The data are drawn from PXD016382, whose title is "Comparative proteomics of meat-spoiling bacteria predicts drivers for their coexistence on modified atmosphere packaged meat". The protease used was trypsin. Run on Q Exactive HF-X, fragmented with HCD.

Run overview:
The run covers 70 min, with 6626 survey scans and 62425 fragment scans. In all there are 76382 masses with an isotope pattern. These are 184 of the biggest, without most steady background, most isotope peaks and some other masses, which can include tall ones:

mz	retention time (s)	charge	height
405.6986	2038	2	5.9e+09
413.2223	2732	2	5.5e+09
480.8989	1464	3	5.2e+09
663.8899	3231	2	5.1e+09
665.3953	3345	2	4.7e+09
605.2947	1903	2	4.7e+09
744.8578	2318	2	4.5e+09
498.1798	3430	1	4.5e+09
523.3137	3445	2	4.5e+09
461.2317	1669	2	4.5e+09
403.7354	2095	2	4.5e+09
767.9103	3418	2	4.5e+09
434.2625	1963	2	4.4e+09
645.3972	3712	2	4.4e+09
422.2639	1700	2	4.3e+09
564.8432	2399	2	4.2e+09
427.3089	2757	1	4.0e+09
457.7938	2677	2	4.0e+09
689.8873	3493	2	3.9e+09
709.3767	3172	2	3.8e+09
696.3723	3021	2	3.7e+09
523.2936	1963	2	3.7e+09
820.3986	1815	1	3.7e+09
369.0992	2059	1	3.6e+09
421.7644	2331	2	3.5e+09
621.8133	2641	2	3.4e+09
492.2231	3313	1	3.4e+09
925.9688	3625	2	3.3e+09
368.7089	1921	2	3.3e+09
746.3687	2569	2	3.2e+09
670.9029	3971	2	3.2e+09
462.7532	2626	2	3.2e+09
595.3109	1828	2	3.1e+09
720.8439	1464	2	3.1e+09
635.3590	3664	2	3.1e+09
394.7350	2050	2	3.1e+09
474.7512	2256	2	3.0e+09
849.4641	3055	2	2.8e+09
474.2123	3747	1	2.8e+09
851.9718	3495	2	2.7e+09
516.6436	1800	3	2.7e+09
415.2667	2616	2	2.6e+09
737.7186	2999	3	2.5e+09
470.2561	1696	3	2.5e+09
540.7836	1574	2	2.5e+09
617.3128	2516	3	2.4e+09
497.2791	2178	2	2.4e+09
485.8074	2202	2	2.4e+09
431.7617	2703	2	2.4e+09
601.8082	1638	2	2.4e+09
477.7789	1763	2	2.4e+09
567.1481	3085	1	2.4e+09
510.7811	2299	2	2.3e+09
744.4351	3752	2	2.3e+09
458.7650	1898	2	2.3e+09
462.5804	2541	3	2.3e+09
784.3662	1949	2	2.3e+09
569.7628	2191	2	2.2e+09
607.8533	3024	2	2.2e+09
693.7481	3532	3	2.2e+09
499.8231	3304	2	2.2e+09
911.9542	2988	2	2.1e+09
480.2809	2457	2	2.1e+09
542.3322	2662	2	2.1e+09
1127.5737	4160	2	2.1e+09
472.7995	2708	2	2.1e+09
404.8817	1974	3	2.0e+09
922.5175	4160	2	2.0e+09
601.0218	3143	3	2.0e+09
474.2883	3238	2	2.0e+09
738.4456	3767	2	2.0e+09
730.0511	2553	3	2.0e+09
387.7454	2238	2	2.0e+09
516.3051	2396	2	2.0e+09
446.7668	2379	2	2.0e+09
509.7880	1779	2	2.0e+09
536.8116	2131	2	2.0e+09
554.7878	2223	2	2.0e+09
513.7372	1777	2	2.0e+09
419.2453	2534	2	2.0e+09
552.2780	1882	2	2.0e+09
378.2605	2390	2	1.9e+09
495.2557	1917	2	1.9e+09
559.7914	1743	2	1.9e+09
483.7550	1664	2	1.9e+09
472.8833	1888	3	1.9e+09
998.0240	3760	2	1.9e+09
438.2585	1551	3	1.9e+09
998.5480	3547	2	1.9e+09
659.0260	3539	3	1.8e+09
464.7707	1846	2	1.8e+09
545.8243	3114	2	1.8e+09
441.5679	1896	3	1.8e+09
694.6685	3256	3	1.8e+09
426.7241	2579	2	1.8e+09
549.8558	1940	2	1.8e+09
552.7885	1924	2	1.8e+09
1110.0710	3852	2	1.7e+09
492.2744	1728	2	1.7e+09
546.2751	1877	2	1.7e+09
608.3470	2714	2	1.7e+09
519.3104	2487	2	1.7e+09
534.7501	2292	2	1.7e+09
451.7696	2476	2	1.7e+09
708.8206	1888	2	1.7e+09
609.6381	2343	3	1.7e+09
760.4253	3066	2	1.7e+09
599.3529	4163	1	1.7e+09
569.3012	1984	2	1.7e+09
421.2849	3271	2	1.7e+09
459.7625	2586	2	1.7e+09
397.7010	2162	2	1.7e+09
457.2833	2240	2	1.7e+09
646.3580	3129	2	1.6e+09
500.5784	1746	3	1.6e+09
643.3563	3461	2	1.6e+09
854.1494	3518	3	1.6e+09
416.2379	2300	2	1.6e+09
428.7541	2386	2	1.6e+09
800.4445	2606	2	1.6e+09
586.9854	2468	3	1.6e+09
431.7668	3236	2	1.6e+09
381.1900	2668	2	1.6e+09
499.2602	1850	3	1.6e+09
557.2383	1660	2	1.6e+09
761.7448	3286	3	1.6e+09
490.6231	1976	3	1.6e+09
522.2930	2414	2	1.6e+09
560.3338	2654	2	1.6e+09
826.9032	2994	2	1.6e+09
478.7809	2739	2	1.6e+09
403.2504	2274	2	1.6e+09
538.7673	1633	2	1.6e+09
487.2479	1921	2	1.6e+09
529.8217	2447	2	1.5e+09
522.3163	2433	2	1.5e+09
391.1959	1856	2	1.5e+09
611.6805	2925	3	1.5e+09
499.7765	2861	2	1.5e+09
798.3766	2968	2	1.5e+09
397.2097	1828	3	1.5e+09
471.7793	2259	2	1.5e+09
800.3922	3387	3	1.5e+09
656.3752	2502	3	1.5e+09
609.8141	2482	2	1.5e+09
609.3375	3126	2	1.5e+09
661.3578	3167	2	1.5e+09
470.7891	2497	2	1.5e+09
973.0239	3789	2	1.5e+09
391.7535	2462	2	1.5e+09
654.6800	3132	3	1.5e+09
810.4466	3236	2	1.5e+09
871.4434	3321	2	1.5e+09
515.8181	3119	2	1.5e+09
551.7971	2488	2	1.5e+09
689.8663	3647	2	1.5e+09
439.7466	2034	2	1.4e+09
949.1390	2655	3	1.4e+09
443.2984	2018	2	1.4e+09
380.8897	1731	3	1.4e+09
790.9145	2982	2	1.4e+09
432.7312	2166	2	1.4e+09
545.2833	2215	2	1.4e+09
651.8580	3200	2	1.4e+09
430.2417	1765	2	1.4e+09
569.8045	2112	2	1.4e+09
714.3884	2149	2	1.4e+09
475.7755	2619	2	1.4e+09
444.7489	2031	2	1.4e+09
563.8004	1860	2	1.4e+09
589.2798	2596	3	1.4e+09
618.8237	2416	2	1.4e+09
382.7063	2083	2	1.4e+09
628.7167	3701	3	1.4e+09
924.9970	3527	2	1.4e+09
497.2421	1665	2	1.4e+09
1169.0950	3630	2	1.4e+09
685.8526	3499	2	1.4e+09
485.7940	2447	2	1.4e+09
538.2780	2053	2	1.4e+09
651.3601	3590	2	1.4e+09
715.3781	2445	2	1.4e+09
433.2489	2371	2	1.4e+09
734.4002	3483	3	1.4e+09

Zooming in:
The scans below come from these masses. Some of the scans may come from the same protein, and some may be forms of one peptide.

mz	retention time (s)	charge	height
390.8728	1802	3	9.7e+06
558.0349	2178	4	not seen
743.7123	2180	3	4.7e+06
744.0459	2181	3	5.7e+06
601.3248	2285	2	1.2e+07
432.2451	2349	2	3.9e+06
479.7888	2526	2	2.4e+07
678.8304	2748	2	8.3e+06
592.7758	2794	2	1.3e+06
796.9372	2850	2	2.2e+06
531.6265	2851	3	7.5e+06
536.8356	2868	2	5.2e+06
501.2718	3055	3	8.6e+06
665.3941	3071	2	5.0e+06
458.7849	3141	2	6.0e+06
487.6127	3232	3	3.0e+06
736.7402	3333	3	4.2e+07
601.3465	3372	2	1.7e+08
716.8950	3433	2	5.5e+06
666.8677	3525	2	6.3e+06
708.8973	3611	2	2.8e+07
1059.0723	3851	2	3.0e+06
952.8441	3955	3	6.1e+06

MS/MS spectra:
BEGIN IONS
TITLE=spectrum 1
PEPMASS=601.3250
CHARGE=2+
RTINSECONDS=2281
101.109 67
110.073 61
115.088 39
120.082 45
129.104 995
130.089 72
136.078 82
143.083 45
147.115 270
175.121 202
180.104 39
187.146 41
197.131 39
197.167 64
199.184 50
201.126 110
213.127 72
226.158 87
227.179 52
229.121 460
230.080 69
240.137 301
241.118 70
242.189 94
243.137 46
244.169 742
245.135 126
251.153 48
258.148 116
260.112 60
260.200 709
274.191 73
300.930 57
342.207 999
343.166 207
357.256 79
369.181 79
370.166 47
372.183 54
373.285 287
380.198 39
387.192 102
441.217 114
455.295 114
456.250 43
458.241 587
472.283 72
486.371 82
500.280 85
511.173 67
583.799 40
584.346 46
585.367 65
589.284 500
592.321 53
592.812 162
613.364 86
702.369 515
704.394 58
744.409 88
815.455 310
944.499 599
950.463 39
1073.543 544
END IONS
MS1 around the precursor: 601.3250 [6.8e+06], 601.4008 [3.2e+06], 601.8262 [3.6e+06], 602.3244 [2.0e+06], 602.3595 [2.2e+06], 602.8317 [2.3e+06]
Explained peaks:
y1 +R: 175.121
y4 +PGE: 458.241
y5 +M: 589.284
y6 +L: 702.369
y7 +L: 815.455
y8 +E: 944.499
y9 +E: 1073.543
b2 +KE: 258.148
b3 +E: 387.192
b4 +L: 500.280
b5 +L: 613.364
b6 +M: 744.409
y4-NH3: 441.217
b2-H2O: 240.137
b2-NH3: 241.118
b3-H2O: 369.181
b3-NH3: 370.166
a1: 101.109
a4: 472.283
a5: 585.367
precursor-H2O²⁺: 592.321
precursor-NH3²⁺: 592.812
LL-CO internal: 199.184
LL internal: 227.179
EL internal: 243.137
LM internal: 245.135
EEL internal: 372.183
Top hit: KEELLMPGER
Est. probability: 99%
Source protein: Transcription termination factor Rho (rho, A0AAW9JQD7)

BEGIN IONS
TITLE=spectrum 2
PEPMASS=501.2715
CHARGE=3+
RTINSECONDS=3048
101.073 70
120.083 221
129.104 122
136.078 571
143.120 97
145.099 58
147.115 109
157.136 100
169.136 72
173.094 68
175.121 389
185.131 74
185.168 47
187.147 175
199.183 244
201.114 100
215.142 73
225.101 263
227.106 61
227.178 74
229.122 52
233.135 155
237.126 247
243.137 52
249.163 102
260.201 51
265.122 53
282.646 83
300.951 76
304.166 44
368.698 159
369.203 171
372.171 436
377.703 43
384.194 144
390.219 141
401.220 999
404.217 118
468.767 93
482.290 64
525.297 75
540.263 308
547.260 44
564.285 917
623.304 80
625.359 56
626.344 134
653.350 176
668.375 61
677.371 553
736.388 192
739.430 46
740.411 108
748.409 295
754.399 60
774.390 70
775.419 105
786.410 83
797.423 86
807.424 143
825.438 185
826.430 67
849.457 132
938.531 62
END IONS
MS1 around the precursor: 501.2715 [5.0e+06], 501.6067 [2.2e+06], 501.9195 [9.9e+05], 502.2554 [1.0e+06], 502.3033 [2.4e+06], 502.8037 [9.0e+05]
Explained peaks:
y1 +R: 175.121
y2 +E: 304.166
y3 +P: 401.220
y3²⁺: 201.114
y4 +Y: 564.285
y4²⁺: 282.646
y5 +L: 677.371
y6 +A: 748.409
y7 +T: 849.457
b2 +SH: 225.101
b3 +F: 372.171
b5 +PA: 540.263
b6 +L: 653.350
b7 +T: 754.399
b7²⁺: 377.703
b8 +A: 825.438
b9 +L: 938.531
y3-NH3: 384.194
y4-NH3: 547.260
b7-H2O: 736.388
b7-H2O²⁺: 368.698
b8-H2O: 807.424
b8-H2O²⁺: 404.217
a6: 625.359
TA-CO internal: 145.099
AL-CO internal: 157.136
TA internal: 173.094
AL internal: 185.131
LT-CO internal: 187.147
LT internal: 215.142
PE internal: 227.106
imm(F): 120.083
imm(Y): 136.078
Top hit: SHFPALTALYPER
Est. probability: 99%
Source protein: Transcription termination factor Rho (rho, A0AAW9JQD7)

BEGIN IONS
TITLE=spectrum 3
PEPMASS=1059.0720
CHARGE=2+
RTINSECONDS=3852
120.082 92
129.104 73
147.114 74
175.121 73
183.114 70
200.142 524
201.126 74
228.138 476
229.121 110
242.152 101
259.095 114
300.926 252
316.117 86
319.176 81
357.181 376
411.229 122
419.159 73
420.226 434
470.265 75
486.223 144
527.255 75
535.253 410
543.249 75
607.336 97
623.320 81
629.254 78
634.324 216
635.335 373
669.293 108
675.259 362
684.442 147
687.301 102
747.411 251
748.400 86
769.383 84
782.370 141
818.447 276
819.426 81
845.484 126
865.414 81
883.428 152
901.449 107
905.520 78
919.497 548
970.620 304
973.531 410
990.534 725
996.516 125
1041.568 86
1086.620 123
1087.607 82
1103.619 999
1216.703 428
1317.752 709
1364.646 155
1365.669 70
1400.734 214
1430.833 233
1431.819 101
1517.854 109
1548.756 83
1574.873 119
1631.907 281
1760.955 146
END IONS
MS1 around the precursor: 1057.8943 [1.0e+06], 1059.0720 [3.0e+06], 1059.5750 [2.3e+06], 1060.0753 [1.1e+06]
Explained peaks:
y1 +R: 175.121
y3 +GS: 319.176
y4 +T: 420.226
y5 +D: 535.253
y6 +V: 634.324
y7 +L: 747.411
y8 +A: 818.447
y9 +T: 919.497
y10 +A: 990.534
y11 +L: 1103.619
y12 +I: 1216.703
y13 +T: 1317.752
y14 +L: 1430.833
y15 +S: 1517.854
y16 +G: 1574.873
y17 +G: 1631.907
y18 +E: 1760.955
b2 +NI: 228.138
b3 +E: 357.181
b4 +E: 486.223
b5 +G: 543.249
b7 +GS: 687.301
b7-H2O: 669.293
b8-H2O: 782.370
b9-H2O: 883.428
b10-H2O: 996.516
a2: 200.142
SL-H2O internal: 183.114
SL internal: 201.126
EE internal: 259.095
EEG internal: 316.117
Top hit: NIEEGGSLTILATALVDTGSR
Est. probability: 99%
Source protein: Transcription termination factor Rho (rho, A0AAW9JQD7)

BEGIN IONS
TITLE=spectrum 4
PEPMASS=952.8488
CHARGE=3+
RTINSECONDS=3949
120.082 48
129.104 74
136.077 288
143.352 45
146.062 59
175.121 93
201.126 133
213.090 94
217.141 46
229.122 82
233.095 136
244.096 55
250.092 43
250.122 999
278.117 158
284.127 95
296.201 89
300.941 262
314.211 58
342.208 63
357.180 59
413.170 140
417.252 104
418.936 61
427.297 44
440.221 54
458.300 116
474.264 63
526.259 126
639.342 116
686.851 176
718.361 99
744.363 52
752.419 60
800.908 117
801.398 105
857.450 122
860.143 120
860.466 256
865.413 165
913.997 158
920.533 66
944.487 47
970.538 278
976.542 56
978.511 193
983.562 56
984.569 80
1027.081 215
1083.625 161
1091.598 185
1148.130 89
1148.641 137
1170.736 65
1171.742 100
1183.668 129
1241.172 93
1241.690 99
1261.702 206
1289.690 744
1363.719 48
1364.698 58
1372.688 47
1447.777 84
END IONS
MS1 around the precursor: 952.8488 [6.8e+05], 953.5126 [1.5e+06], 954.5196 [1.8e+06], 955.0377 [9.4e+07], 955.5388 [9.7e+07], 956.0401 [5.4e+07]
Explained peaks:
y1 +R: 175.121
y3 +IE: 417.252
y11: 1372.688
y11²⁺: 686.851
y12²⁺ +D: 744.363
y13²⁺ +I: 800.908
y14²⁺ +L: 857.450
y15²⁺ +L: 913.997
y16²⁺ +I: 970.538
y17²⁺ +I: 1027.081
y18²⁺ +L: 1083.625
y19²⁺ +E: 1148.130
y20²⁺ +A: 1183.668
y21²⁺ +D: 1241.172
y22²⁺ +P: 1289.690
y22³⁺: 860.143
b2 +NY: 278.117
a2: 250.122
VT internal: 201.126
PD internal: 213.090
ID internal: 229.122
PDA internal: 284.127
LID internal: 342.208
PDAE internal: 413.170
PDAEL internal: 526.259
PDAELI internal: 639.342
imm(Y): 136.077
y19²⁺ 13C: 1148.641
Top hit: NYPDAELIILLIDERPEEVTDIER isolated at M+1
Est. probability: 90%
Source protein: Transcription termination factor Rho (rho, A0AAW9JQD7)

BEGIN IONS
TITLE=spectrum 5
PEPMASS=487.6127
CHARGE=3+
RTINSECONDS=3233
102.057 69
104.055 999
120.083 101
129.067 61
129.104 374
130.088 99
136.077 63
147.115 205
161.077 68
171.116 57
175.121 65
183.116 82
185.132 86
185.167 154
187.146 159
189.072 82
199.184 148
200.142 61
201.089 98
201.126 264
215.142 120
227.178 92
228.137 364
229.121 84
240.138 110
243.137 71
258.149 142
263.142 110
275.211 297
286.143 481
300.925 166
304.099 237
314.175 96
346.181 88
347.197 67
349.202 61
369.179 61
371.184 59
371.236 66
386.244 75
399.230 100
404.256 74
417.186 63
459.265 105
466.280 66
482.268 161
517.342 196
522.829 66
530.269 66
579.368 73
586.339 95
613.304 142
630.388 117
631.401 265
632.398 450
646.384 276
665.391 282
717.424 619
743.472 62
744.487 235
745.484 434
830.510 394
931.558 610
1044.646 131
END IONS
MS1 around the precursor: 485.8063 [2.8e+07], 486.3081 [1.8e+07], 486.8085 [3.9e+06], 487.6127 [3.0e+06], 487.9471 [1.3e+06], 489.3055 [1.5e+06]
Explained peaks:
y1 +K: 147.115
y2 +K: 275.211
y3 +E: 404.256
y4 +L: 517.342
y5 +E: 646.384
y6 +A: 717.424
y7 +L: 830.510
y8 +T: 931.558
y8²⁺: 466.280
y9 +L: 1044.646
y9²⁺: 522.829
y10²⁺ +L: 579.368
y12²⁺ +GD: 665.391
b2 +MG: 189.072
b3 +D: 304.099
b4 +L: 417.186
b5 +L: 530.269
y1-H2O: 129.104
y1-NH3: 130.088
y3-H2O: 386.244
b6-H2O: 613.304
a2: 161.077
LA internal: 185.132
LT-CO internal: 187.146
LL-CO internal: 199.184
AE internal: 201.089
DL-CO internal: 201.126
LT internal: 215.142
LL internal: 227.178
DL internal: 229.121
EK-H2O internal: 240.138
EL internal: 243.137
EK internal: 258.149
GDL internal: 286.143
LAE internal: 314.175
LEK internal: 371.236
GDLL internal: 399.230
imm(E): 102.057
imm(M): 104.055
Top hit: MGDLLTLAELEKK
Est. probability: 99%
Source protein: Transcription termination factor Rho (rho, A0AAW9JQD7)

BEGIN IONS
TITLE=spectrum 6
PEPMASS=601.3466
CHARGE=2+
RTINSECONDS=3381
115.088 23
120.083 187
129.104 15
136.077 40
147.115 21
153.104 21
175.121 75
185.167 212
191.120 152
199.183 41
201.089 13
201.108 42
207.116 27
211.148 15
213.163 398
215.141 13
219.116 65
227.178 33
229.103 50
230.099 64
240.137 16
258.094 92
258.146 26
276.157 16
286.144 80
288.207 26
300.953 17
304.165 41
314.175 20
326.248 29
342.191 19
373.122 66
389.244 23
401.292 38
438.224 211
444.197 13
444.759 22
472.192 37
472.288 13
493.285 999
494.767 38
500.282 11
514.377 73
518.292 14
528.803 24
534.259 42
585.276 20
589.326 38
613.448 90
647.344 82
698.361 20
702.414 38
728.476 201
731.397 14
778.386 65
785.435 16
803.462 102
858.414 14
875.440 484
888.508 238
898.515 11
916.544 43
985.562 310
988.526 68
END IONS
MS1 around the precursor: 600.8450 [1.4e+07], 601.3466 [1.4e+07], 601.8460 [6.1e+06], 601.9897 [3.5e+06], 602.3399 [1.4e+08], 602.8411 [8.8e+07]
Explained peaks:
y1 +K: 147.115
y2 +E: 276.157
y3 +L: 389.244
y4 +E: 518.292
y5 +A: 589.326
y6 +L: 702.414
y7 +T: 803.462
y8 +L: 916.544
b3 +GDL: 286.144
b5 +LT: 500.282
y1-H2O: 129.104
a3: 258.146
Top hit: GDLLTLAELEK
Est. probability: 90%
Source protein: Transcription termination factor Rho (rho, A0AAW9JQD7)
Probable second peptide in the scan: LVIPMLTEER, charge 2, m/z 600.85; its peaks: y1 175.121, b2 213.163, y2 304.165, b3 326.248, y4 534.259, y5 647.344, y6 778.386, y7 875.440, y8 988.526

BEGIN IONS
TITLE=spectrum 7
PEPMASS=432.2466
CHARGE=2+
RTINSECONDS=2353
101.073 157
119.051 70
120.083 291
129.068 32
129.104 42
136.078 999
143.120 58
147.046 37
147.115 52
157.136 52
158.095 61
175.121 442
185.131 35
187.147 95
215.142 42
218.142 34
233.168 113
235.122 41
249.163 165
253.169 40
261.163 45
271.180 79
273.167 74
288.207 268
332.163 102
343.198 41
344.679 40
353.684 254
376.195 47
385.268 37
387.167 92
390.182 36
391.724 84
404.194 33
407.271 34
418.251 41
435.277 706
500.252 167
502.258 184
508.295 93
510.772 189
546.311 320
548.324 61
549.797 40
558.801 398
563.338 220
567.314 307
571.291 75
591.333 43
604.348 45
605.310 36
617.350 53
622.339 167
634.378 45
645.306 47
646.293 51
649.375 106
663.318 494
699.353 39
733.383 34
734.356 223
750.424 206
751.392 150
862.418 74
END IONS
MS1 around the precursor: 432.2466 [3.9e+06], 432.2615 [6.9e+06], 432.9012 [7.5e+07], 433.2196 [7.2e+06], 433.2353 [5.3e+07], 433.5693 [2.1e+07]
Explained peaks:
y1 +R: 175.121
y4 +GLY: 508.295
y5 +N: 622.339
b2 +AG: 129.068
y1-NH3: 158.095
y5-NH3: 605.310
a2: 101.073
imm(Y): 136.078
Top hit: AGLNGLYR
Est. probability: 95%
Source protein: Bacteriocin immunity protein (RAK27_07860, A0AAW9JY77)

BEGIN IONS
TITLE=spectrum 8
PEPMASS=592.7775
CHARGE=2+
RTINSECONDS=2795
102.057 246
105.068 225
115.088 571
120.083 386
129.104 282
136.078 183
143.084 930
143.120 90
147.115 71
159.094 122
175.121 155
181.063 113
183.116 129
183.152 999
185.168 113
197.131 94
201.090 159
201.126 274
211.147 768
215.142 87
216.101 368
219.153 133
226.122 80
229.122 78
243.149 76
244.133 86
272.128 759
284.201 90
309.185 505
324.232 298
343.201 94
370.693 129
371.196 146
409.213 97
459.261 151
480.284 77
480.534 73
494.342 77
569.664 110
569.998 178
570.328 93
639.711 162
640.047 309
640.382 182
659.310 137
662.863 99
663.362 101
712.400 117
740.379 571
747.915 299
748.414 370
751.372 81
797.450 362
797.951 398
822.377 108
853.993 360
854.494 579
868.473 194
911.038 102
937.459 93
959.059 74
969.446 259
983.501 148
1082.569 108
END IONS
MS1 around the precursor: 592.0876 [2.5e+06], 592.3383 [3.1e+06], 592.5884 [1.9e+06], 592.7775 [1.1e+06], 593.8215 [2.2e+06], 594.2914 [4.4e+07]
Explained peaks:
y1 +K: 147.115
y3 +FD: 409.213
y5 +SY: 659.310
y6 +Y: 822.377
y7 +F: 969.446
b2 +SQ: 216.101
y1-H2O: 129.104
y2-H2O: 244.133
imm(F): 120.083
imm(Y): 136.078
Top hit: SQFYSYFDK
Est. probability: 90%
Source protein: Bacteriocin immunity protein (RAK27_07860, A0AAW9JY77)

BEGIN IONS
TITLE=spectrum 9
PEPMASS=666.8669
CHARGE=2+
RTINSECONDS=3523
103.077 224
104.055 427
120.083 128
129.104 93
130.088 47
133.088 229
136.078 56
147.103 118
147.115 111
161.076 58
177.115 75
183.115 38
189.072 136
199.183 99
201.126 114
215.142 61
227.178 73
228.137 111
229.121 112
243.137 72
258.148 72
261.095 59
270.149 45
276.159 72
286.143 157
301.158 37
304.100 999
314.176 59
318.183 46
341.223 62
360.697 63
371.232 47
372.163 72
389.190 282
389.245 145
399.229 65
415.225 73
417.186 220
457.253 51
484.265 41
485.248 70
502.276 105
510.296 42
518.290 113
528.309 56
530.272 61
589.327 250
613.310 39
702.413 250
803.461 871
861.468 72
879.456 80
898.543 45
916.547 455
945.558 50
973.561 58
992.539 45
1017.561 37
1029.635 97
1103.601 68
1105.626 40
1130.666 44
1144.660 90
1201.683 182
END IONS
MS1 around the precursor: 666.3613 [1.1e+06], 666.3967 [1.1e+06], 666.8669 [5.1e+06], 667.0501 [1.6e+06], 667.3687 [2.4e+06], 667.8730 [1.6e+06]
Compared with scan 5, this peptide measures about 128.10 Da lighter. The peaks in common include scan 5's b2, b3, b4, b5 and y1. Shifted by that mass: that scan's y3 to 276.159 (y2 here), y4 to 389.245 (y3 here), y5 to 518.290 (y4 here), y6 to 589.327 (y5 here), y7 to 702.413 (y6 here).
Explained peaks:
y1 +K: 147.115
y2 +E: 276.159
y3 +L: 389.245
y4 +E: 518.290
y5 +A: 589.327
y6 +L: 702.413
y7 +T: 803.461
y8 +L: 916.547
y9 +L: 1029.635
y10 +D: 1144.660
y11 +G: 1201.683
b2 +MG: 189.072
b3 +D: 304.100
b4 +L: 417.186
b5 +L: 530.272
y1-H2O: 129.104
y1-NH3: 130.088
y2-H2O: 258.148
y3-H2O: 371.232
y8-H2O: 898.543
b6-H2O: 613.310
a2: 161.076
a4: 389.190
a5: 502.276
LL-CO internal: 199.183
DL-CO internal: 201.126
LT internal: 215.142
LL internal: 227.178
DL internal: 229.121
EL internal: 243.137
GDL internal: 286.143
LAE internal: 314.176
GDLL internal: 399.229
TLAE internal: 415.225
imm(M): 104.055
Top hit: MGDLLTLAELEK
Est. probability: 99%
Source protein: Transcription termination factor Rho (rho, A0AAW9JQD7)

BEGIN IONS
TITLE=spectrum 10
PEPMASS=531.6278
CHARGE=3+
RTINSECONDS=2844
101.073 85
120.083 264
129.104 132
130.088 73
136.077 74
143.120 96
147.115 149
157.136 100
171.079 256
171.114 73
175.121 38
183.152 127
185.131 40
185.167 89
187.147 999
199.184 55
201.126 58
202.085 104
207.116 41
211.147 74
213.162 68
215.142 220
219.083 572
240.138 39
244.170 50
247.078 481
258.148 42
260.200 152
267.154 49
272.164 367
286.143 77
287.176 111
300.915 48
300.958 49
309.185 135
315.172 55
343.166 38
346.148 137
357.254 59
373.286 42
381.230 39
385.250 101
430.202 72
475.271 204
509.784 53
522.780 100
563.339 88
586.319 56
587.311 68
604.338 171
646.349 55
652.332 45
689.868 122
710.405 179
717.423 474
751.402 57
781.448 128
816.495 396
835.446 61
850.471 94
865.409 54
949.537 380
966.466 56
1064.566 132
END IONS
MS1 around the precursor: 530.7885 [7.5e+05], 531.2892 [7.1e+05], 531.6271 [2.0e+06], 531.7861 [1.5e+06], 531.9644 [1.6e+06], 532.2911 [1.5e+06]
Explained peaks:
y1 +K: 147.115
y2 +P: 244.170
y4 +YR: 563.339
y5 +F: 710.405
y6 +A: 781.448
y8 +PA: 949.537
y8²⁺: 475.271
y9 +D: 1064.566
y12²⁺ +GGI: 646.349
y13²⁺ +S: 689.868
b2 +TL: 215.142
y1-H2O: 129.104
y1-NH3: 130.088
y7-NH3: 835.446
a2: 187.147
SGG internal: 202.085
PAA internal: 240.138
LSG internal: 258.148
GID internal: 286.143
LSGG internal: 315.172
GGID internal: 343.166
imm(F): 120.083
imm(Y): 136.077
Top hit: TLSGGIDPAAFYRPK
Est. probability: 99%
Source protein: Transcription termination factor Rho (rho, A0AAW9JQD7)
Probable second peptide in the scan: DMVLQSLEK, charge 2, m/z 531.79; its peaks: b2 247.078, b3 346.148, y5 604.338, y6 717.423, y7 816.495

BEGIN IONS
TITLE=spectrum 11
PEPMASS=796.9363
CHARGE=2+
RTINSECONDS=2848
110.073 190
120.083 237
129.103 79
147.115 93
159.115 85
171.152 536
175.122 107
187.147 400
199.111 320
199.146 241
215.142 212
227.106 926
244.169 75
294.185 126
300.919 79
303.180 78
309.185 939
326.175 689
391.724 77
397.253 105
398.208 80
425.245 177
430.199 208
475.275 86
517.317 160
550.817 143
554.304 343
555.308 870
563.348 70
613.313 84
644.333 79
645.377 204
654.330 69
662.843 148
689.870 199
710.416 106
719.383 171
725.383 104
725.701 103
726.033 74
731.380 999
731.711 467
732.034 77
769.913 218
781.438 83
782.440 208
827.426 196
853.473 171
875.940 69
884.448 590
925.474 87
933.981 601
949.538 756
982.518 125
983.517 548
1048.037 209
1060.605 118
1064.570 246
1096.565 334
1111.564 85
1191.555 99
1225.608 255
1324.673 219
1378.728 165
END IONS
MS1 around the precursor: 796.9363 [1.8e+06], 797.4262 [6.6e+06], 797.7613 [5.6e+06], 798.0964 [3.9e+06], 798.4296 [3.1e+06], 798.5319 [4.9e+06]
The same neutral mass as scan 10, in a different charge state and at about the same time. Recurring here: that scan's b2, y1, y2, y8, y8²⁺, y9 and y13²⁺.
Explained peaks:
y1 +K: 147.115
y2 +P: 244.169
y8: 949.538
y8²⁺: 475.275
y9 +D: 1064.570
y13: 1378.728
y13²⁺: 689.870
b2 +TL: 215.142
b7: 644.333
y1-H2O: 129.103
b5-H2O: 398.208
a2: 187.147
imm(F): 120.083
Top hit: TLSGGIDPAAFYRPK
Est. probability: 90%
Source protein: Transcription termination factor Rho (rho, A0AAW9JQD7)
Probable second peptide in the scan: VVPEVVNDTIVNEEAHQTIQR, charge 3, m/z 797.43; its peaks: y1 175.122, b2 199.146, y2 303.180, b4 425.245, y4 517.317, y5 645.377, y6 782.440, y7 853.473, y8 982.518, y9 1111.564, y10 1225.608, y11 1324.673

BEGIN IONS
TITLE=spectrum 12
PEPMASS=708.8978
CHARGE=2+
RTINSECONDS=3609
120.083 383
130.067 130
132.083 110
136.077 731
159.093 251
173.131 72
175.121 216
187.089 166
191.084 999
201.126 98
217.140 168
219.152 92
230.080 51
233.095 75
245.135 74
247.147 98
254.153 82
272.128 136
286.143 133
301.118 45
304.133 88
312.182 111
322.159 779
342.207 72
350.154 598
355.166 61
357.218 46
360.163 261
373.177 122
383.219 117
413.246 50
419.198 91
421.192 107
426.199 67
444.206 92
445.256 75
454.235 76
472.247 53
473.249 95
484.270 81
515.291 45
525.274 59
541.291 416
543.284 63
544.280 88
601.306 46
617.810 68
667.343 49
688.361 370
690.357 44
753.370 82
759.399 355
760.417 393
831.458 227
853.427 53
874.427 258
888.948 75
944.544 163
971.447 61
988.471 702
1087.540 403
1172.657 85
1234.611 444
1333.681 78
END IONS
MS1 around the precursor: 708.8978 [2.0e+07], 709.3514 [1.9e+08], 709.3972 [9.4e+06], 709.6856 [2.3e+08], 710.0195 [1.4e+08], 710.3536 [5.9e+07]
Explained peaks:
y1 +R: 175.121
y7: 760.417
y8 +A: 831.458
y9 +L: 944.544
y11 +DI: 1172.657
b2 +MI: 245.135
b3 +D: 360.163
b4 +I: 473.249
a2: 217.140
a4: 445.256
imm(F): 120.083
Top hit: MIDILAPVGFGQR
Est. probability: 99%
Source protein: Transcription termination factor Rho (rho, A0AAW9JQD7)
Probable second peptide in the scan: YWASLGDVFVNDAFGTAHR, charge 3, m/z 709.35; its peaks: y2 312.182, b2 350.154, y3 383.219, b3 421.192, y4 484.270, y5 541.291, y6 688.361, y7 759.399, y8 874.427, y9 988.471, y10 1087.540, y11 1234.611, y12 1333.681

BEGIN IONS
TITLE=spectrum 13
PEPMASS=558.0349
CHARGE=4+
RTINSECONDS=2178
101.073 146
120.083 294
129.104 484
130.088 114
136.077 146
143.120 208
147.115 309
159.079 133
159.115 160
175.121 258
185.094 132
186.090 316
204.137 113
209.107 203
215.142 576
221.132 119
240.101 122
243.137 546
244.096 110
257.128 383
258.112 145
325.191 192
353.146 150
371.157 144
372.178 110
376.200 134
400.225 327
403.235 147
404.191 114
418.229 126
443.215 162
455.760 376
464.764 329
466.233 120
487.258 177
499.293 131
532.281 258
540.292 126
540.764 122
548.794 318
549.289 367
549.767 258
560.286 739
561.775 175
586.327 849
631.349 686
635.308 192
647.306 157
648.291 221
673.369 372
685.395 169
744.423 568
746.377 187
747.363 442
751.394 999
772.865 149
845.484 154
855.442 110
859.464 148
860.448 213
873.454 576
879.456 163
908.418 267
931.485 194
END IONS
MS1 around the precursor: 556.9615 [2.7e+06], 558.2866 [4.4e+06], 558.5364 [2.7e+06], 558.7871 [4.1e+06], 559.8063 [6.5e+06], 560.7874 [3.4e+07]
Explained peaks:
y1 +R: 175.121
y6: 751.394
y6²⁺: 376.200
y7 +Q: 879.456
y9²⁺ +DQ: 561.775
y10²⁺ +F: 635.308
y13²⁺ +SST: 772.865
b5: 487.258
b6 +V: 586.327
b7 +V: 685.395
b9 +SS: 859.464
a2: 159.115
VKGD internal: 400.225
imm(Q): 101.073
imm(F): 120.083
Top hit: SVKGDVVSSTFDQQPENHVR
Est. probability: 90%
Source protein: Transcription termination factor Rho (rho, A0AAW9JQD7)

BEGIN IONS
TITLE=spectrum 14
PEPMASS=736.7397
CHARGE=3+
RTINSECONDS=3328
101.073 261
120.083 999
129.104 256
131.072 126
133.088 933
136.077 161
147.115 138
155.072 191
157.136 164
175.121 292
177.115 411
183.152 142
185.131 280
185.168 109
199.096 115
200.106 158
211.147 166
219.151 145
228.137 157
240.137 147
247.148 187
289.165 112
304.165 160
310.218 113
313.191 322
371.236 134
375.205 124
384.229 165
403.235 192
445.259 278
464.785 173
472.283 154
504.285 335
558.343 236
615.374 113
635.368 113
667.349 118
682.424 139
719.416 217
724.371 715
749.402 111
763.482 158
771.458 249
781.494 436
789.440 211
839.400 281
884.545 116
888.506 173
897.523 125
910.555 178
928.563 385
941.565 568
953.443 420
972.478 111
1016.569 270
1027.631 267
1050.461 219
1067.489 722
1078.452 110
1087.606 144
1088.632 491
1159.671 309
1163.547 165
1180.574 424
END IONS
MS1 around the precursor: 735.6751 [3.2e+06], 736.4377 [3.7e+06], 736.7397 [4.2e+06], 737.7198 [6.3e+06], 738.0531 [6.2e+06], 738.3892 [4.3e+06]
Explained peaks: nothing assigned
Top hit: no reliable match

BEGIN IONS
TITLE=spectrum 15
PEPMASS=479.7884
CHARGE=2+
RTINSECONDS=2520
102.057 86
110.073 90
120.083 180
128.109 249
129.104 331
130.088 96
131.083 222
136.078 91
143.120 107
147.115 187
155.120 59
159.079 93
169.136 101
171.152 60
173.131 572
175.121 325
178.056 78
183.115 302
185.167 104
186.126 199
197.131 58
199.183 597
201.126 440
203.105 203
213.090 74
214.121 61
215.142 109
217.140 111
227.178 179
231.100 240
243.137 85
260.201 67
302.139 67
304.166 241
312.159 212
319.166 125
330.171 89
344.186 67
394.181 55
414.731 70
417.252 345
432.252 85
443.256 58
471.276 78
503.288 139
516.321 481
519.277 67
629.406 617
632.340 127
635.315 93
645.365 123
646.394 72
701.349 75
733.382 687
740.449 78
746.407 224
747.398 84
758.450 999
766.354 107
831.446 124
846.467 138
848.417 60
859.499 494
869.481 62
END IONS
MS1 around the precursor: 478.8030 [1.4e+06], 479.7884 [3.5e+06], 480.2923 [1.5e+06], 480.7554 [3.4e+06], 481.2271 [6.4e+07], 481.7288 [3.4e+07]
Explained peaks:
y1 +R: 175.121
y2 +E: 304.166
y3 +L: 417.252
y4 +V: 516.321
y5 +L: 629.406
y6 +E: 758.450
y7 +T: 859.499
b2 +VT: 201.126
b3 +E: 330.171
b4 +L: 443.256
b2-H2O: 183.115
b3-H2O: 312.159
a2: 173.131
precursor-NH3²⁺: 471.276
TE-CO internal: 203.105
TE-H2O internal: 213.090
EL-CO internal: 215.142
TE internal: 231.100
EL internal: 243.137
TEL internal: 344.186
imm(E): 102.057
Top hit: VTELVLER
Est. probability: 99%
Source protein: Transcription termination factor Rho (rho, A0AAW9JQD7)

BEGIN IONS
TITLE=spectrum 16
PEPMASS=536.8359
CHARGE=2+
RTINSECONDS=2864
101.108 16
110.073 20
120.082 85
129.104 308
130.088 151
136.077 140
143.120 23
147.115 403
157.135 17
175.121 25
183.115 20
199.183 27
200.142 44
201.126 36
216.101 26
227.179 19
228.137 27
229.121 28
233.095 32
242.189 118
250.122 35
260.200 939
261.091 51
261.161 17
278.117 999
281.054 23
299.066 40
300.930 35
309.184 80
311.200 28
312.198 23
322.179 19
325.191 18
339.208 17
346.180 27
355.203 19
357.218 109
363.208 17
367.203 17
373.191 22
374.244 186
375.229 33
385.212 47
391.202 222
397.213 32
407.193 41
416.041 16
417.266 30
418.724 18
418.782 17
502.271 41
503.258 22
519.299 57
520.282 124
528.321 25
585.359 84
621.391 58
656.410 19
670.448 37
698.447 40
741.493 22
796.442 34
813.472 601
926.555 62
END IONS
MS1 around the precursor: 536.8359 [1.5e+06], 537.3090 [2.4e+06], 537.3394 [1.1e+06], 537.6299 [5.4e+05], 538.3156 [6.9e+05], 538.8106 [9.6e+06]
Explained peaks:
y1 +K: 147.115
y2 +I: 260.200
y3 +D: 375.229
y6 +PAI: 656.410
b3 +RIF: 417.266
b5 +PA: 585.359
b6 +I: 698.447
b7 +D: 813.472
b8 +I: 926.555
y1-H2O: 129.104
y1-NH3: 130.088
y2-H2O: 242.189
y3-H2O: 357.218
b7-NH3: 796.442
a6: 670.448
precursor-NH3²⁺: 528.321
ID-CO internal: 201.126
ID internal: 229.121
IF internal: 261.161
PAID internal: 397.213
imm(K): 101.108
imm(F): 120.082
Top hit: RIFPAIDIK
Est. probability: 99%
Source protein: Transcription termination factor Rho (rho, A0AAW9JQD7)

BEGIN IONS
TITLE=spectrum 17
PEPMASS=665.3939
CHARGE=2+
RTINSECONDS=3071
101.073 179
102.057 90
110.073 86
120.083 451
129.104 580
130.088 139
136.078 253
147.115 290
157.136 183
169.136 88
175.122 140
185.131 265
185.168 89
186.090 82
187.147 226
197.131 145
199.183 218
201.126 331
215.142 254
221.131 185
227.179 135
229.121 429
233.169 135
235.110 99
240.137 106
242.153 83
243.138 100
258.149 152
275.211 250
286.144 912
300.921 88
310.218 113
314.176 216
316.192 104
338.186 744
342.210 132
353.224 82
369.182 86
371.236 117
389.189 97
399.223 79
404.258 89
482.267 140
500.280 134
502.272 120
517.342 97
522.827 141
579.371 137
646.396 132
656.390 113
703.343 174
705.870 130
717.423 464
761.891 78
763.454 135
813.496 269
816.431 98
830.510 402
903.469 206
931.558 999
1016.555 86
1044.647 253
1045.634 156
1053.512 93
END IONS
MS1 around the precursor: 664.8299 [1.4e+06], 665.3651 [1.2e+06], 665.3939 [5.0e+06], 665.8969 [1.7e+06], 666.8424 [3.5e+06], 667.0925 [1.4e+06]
Relative to scan 6, the neutral mass is about 128.09 Da heavier. Recurring here: that scan's b3, b5 and y1. Moved by the same mass: scan 6's y2 to 404.258 (y3 here), y3 to 517.342 (y4 here), y5 to 717.423 (y6 here), y6 to 830.510 (y7 here), y7 to 931.558 (y8 here).
Explained peaks:
y1 +K: 147.115
y2 +K: 275.211
y3 +E: 404.258
y4 +L: 517.342
y6 +AE: 717.423
y7 +L: 830.510
y8 +T: 931.558
y9 +L: 1044.647
y9²⁺: 522.827
y10²⁺ +L: 579.371
b3 +GDL: 286.144
b5 +LT: 500.280
y1-H2O: 129.104
y1-NH3: 130.088
b5-H2O: 482.267
a3: 258.149
precursor-H2O²⁺: 656.390
LAE internal: 314.176
DLL internal: 342.210
LEK-H2O internal: 353.224
LEK internal: 371.236
imm(E): 102.057
Top hit: GDLLTLAELEKK
Est. probability: 99%
Source protein: Transcription termination factor Rho (rho, A0AAW9JQD7)

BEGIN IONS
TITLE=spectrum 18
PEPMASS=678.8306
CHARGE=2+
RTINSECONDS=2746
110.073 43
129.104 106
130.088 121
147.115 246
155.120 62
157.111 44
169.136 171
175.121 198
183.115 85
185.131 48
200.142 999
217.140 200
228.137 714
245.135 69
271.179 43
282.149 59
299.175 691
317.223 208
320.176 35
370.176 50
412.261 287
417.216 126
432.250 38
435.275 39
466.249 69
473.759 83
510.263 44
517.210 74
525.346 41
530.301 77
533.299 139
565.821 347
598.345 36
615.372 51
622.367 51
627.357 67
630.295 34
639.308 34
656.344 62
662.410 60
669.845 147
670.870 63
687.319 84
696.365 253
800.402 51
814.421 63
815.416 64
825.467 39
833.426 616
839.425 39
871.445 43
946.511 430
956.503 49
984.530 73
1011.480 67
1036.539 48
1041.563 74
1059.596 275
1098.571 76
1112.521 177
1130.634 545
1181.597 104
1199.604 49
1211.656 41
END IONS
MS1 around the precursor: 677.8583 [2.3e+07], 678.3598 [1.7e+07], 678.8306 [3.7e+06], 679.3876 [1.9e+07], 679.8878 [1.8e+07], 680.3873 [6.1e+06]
Explained peaks:
y1 +K: 147.115
y4 +FTD: 510.263
y5 +E: 639.308
y7 +SL: 839.425
y9 +GD: 1011.480
y10 +T: 1112.521
b2 +LM: 245.135
y1-H2O: 129.104
y1-NH3: 130.088
a2: 217.140
Top hit: LMTGDSLEFTDK
Est. probability: 90%
Source protein: Transcription termination factor Rho (rho, A0AAW9JQD7)

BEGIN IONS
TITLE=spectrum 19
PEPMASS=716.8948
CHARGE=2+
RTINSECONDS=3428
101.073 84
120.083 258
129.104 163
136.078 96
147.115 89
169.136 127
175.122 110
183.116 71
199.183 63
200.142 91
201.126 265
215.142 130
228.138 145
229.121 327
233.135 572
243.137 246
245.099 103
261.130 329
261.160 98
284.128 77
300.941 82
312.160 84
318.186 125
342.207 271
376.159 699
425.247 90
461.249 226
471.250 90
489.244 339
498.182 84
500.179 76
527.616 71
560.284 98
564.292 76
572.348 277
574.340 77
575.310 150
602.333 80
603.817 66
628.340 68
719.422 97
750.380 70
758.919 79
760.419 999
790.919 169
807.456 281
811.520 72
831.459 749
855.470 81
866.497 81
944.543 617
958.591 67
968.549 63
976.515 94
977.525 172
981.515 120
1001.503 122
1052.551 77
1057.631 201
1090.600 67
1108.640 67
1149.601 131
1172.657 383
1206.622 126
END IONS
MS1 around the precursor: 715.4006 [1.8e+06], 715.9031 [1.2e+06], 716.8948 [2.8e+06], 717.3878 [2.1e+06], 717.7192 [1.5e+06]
Against scan 12, the neutral mass is about 15.99 Da heavier. Recurring here: scan 12's y1, y7, y8, y9 and y11. Shifted by that mass: that scan's b2 to 261.130, b3 to 376.159, b4 to 489.244.
Explained peaks:
y1 +R: 175.122
y5: 564.292
y7 +PV: 760.419
y8 +A: 831.459
y9 +L: 944.543
y10 +I: 1057.631
y11 +D: 1172.657
b2 +M(ox)I: 261.130
b3 +D: 376.159
b4 +I: 489.244
b5 +L: 602.333
b3-CH4SO: 312.160
b4-CH4SO: 425.247
a2: 233.135
a4: 461.249
ID-CO internal: 201.126
ID internal: 229.121
IDI internal: 342.207
imm(Q): 101.073
imm(F): 120.083
Top hit: M(ox)IDILAPVGFGQR
Est. probability: 99%
Source protein: Transcription termination factor Rho (rho, A0AAW9JQD7)

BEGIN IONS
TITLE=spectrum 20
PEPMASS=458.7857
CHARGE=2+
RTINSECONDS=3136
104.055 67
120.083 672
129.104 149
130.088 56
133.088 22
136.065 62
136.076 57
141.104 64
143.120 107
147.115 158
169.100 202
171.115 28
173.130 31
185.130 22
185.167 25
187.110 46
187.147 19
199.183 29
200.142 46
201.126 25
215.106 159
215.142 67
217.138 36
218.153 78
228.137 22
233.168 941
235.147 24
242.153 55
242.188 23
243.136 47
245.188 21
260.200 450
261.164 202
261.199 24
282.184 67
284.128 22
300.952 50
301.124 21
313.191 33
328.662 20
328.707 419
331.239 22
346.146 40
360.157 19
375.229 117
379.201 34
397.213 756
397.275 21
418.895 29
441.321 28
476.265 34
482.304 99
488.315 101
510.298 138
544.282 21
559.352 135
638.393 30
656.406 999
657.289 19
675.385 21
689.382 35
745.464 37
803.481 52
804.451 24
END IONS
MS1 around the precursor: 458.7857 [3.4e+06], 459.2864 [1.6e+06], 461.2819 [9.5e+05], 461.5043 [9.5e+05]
Against scan 16, this peptide measures about 156.10 Da lighter. Recurring here: that scan's y1, y2, y3 and y6. Moved by the same mass: that scan's b3 to 261.164 (b2 here).
Explained peaks:
y1 +K: 147.115
y2 +I: 260.200
y3 +D: 375.229
y4 +I: 488.315
y5 +A: 559.352
y6 +P: 656.406
y6²⁺: 328.707
y7 +F: 803.481
b2 +IF: 261.164
y1-H2O: 129.104
y1-NH3: 130.088
y2-H2O: 242.188
y6-H2O: 638.393
a2: 233.168
PA-CO internal: 141.104
PA internal: 169.100
AI internal: 185.130
PAI internal: 282.184
PAID internal: 397.213
PAIDI internal: 510.298
imm(F): 120.083
Top hit: IFPAIDIK
Est. probability: 99%
Source protein: Transcription termination factor Rho (rho, A0AAW9JQD7)

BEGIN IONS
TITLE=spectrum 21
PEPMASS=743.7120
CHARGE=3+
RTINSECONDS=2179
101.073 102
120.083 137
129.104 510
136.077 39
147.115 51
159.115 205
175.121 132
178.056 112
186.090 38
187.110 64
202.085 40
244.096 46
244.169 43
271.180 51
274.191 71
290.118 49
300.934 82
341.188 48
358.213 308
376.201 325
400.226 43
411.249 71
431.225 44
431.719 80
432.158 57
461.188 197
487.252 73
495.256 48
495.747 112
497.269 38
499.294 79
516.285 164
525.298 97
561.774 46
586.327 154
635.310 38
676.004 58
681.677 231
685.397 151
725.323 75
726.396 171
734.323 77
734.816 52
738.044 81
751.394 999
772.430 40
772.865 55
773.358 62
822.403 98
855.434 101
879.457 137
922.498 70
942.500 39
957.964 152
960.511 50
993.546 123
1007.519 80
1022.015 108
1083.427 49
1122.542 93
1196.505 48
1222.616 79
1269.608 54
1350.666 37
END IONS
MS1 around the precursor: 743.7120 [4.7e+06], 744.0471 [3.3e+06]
The same neutral mass as scan 13, in a different charge state and at about the same time. Shared peaks include scan 13's b7, y1, y6, y6²⁺, y7, y9²⁺, y10²⁺ and y13²⁺.
Explained peaks:
y1 +R: 175.121
y2 +V: 274.191
y3 +H: 411.249
y4 +N: 525.298
y6 +PE: 751.394
y6²⁺: 376.201
y7 +Q: 879.457
y8 +Q: 1007.519
y9 +D: 1122.542
y9²⁺: 561.774
y10 +F: 1269.608
y10²⁺: 635.310
y13²⁺ +SST: 772.865
y14²⁺ +V: 822.403
y17²⁺ +GDV: 957.964
y18²⁺ +K: 1022.015
y18³⁺: 681.677
b2 +SV: 187.110
b5 +KGD: 487.252
b6 +V: 586.327
b7 +V: 685.397
b8 +S: 772.430
b10 +ST: 960.511
b12 +FD: 1222.616
b13 +Q: 1350.666
y7-H2O²⁺: 431.225
y7-NH3²⁺: 431.719
y8-H2O²⁺: 495.256
y8-NH3²⁺: 495.747
b10-H2O: 942.500
a2: 159.115
precursor-NH3³⁺: 738.044
DQ internal: 244.096
VKGD internal: 400.226
imm(Q): 101.073
imm(F): 120.083
Top hit: SVKGDVVSSTFDQQPENHVR
Est. probability: 99%
Source protein: Transcription termination factor Rho (rho, A0AAW9JQD7)

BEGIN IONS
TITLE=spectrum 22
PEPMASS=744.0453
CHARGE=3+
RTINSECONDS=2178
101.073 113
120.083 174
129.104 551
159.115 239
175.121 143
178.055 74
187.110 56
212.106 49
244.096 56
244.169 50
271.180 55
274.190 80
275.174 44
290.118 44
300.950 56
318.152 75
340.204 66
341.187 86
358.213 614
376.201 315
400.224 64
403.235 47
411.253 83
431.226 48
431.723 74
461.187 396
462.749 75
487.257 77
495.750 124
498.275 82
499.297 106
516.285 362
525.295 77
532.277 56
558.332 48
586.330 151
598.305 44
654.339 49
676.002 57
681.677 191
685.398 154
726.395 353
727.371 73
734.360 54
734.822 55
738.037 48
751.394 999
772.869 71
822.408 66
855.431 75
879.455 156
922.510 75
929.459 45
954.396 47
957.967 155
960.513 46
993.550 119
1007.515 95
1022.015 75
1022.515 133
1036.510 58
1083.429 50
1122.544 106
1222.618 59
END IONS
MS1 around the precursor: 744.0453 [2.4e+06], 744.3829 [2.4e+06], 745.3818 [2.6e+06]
Explained peaks:
y1 +R: 175.121
y2 +V: 274.190
y3 +H: 411.253
y4 +N: 525.295
y5 +E: 654.339
y6 +P: 751.394
y6²⁺: 376.201
y7 +Q: 879.455
y8 +Q: 1007.515
y9 +D: 1122.544
y13²⁺: 772.869
y14²⁺ +V: 822.408
y16²⁺ +DV: 929.459
y17²⁺ +G: 957.967
y18²⁺ +K: 1022.015
y18³⁺: 681.677
b2 +SV: 187.110
b5 +KGD: 487.257
b6 +V: 586.330
b7 +V: 685.398
b10 +SST: 960.513
b12 +FD: 1222.618
y6-NH3: 734.360
y7-H2O²⁺: 431.226
y7-NH3²⁺: 431.723
y8-NH3²⁺: 495.750
a2: 159.115
a6: 558.332
precursor-NH3³⁺: 738.037
DQ internal: 244.096
VKGD internal: 400.224
imm(Q): 101.073
imm(F): 120.083
y18²⁺ 13C: 1022.515
Top hit: SVKGDVVSSTFDQQPENHVR isolated at M+1
Est. probability: 99%
Source protein: Transcription termination factor Rho (rho, A0AAW9JQD7)

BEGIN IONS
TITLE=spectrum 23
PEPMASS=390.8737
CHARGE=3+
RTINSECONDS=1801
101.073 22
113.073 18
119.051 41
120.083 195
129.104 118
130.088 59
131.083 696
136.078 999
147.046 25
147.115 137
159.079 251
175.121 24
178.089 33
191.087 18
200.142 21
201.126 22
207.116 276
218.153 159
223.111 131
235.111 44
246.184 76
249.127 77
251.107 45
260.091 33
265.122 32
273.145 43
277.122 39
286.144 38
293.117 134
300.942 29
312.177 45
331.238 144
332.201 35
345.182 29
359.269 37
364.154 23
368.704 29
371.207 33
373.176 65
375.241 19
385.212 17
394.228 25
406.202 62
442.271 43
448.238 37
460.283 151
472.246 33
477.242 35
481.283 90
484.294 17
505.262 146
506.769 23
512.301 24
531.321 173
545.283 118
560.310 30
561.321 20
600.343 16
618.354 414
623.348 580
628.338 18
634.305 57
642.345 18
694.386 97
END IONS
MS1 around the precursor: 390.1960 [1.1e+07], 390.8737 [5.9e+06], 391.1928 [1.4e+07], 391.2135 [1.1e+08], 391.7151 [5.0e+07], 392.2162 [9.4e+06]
Explained peaks:
y1 +R: 175.121
y3 +LS: 375.241
y4 +H: 512.301
y9²⁺: 506.769
b2 +GT: 159.079
a2: 131.083
Top hit: GTGNSELHLSR
Est. probability: 50%
Alternative assignments: something else (prob. 50%)
Source protein: Transcription termination factor Rho (rho, A0AAW9JQD7), if the peptide is right

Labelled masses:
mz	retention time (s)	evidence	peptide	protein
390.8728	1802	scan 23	GTGNSELHLSR (uncertain)	rho, if the peptide is right
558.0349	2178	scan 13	SVKGDVVSSTFDQQPENHVR	rho
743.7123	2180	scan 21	SVKGDVVSSTFDQQPENHVR	rho
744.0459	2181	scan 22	SVKGDVVSSTFDQQPENHVR isolated at M+1	rho
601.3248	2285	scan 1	KEELLMPGER	rho
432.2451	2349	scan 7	AGLNGLYR	Bacteriocin immunity protein (A0AAW9JY77)
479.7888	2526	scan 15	VTELVLER	rho
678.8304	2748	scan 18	LMTGDSLEFTDK	rho
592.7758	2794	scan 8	SQFYSYFDK	Bacteriocin immunity protein (A0AAW9JY77)
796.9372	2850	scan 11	TLSGGIDPAAFYRPK	rho
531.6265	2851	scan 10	TLSGGIDPAAFYRPK	rho
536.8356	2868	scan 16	RIFPAIDIK	rho
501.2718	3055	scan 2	SHFPALTALYPER	rho
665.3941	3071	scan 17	GDLLTLAELEKK	rho
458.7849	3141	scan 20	IFPAIDIK	rho
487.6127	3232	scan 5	MGDLLTLAELEKK	rho
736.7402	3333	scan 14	unknown	-
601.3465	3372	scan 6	GDLLTLAELEK	rho
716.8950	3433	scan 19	M(ox)IDILAPVGFGQR	rho
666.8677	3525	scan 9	MGDLLTLAELEK	rho
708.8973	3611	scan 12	MIDILAPVGFGQR	rho
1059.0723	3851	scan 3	NIEEGGSLTILATALVDTGSR	rho
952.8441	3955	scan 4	NYPDAELIILLIDERPEEVTDIER isolated at M+1	rho

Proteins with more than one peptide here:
- Scans 1, 2, 3, 4, 5, 6, 9, 10, 11, 12, 13, 15, 16, 17, 18, 19, 20, 21 and 22: 15 peptides of Transcription termination factor Rho (rho, A0AAW9JQD7). These scans cover residues 1-13, 134-146, 161-173, 198-249, 284-298, 306-326, 353-361, 367-376 and 386-397 of its 431 residues. Scan 23 may belong here too.
- Scans 7 and 8: 2 peptides of Bacteriocin immunity protein (RAK27_07860, A0AAW9JY77). These scans cover residues 88-95 and 102-110 of its 116 residues.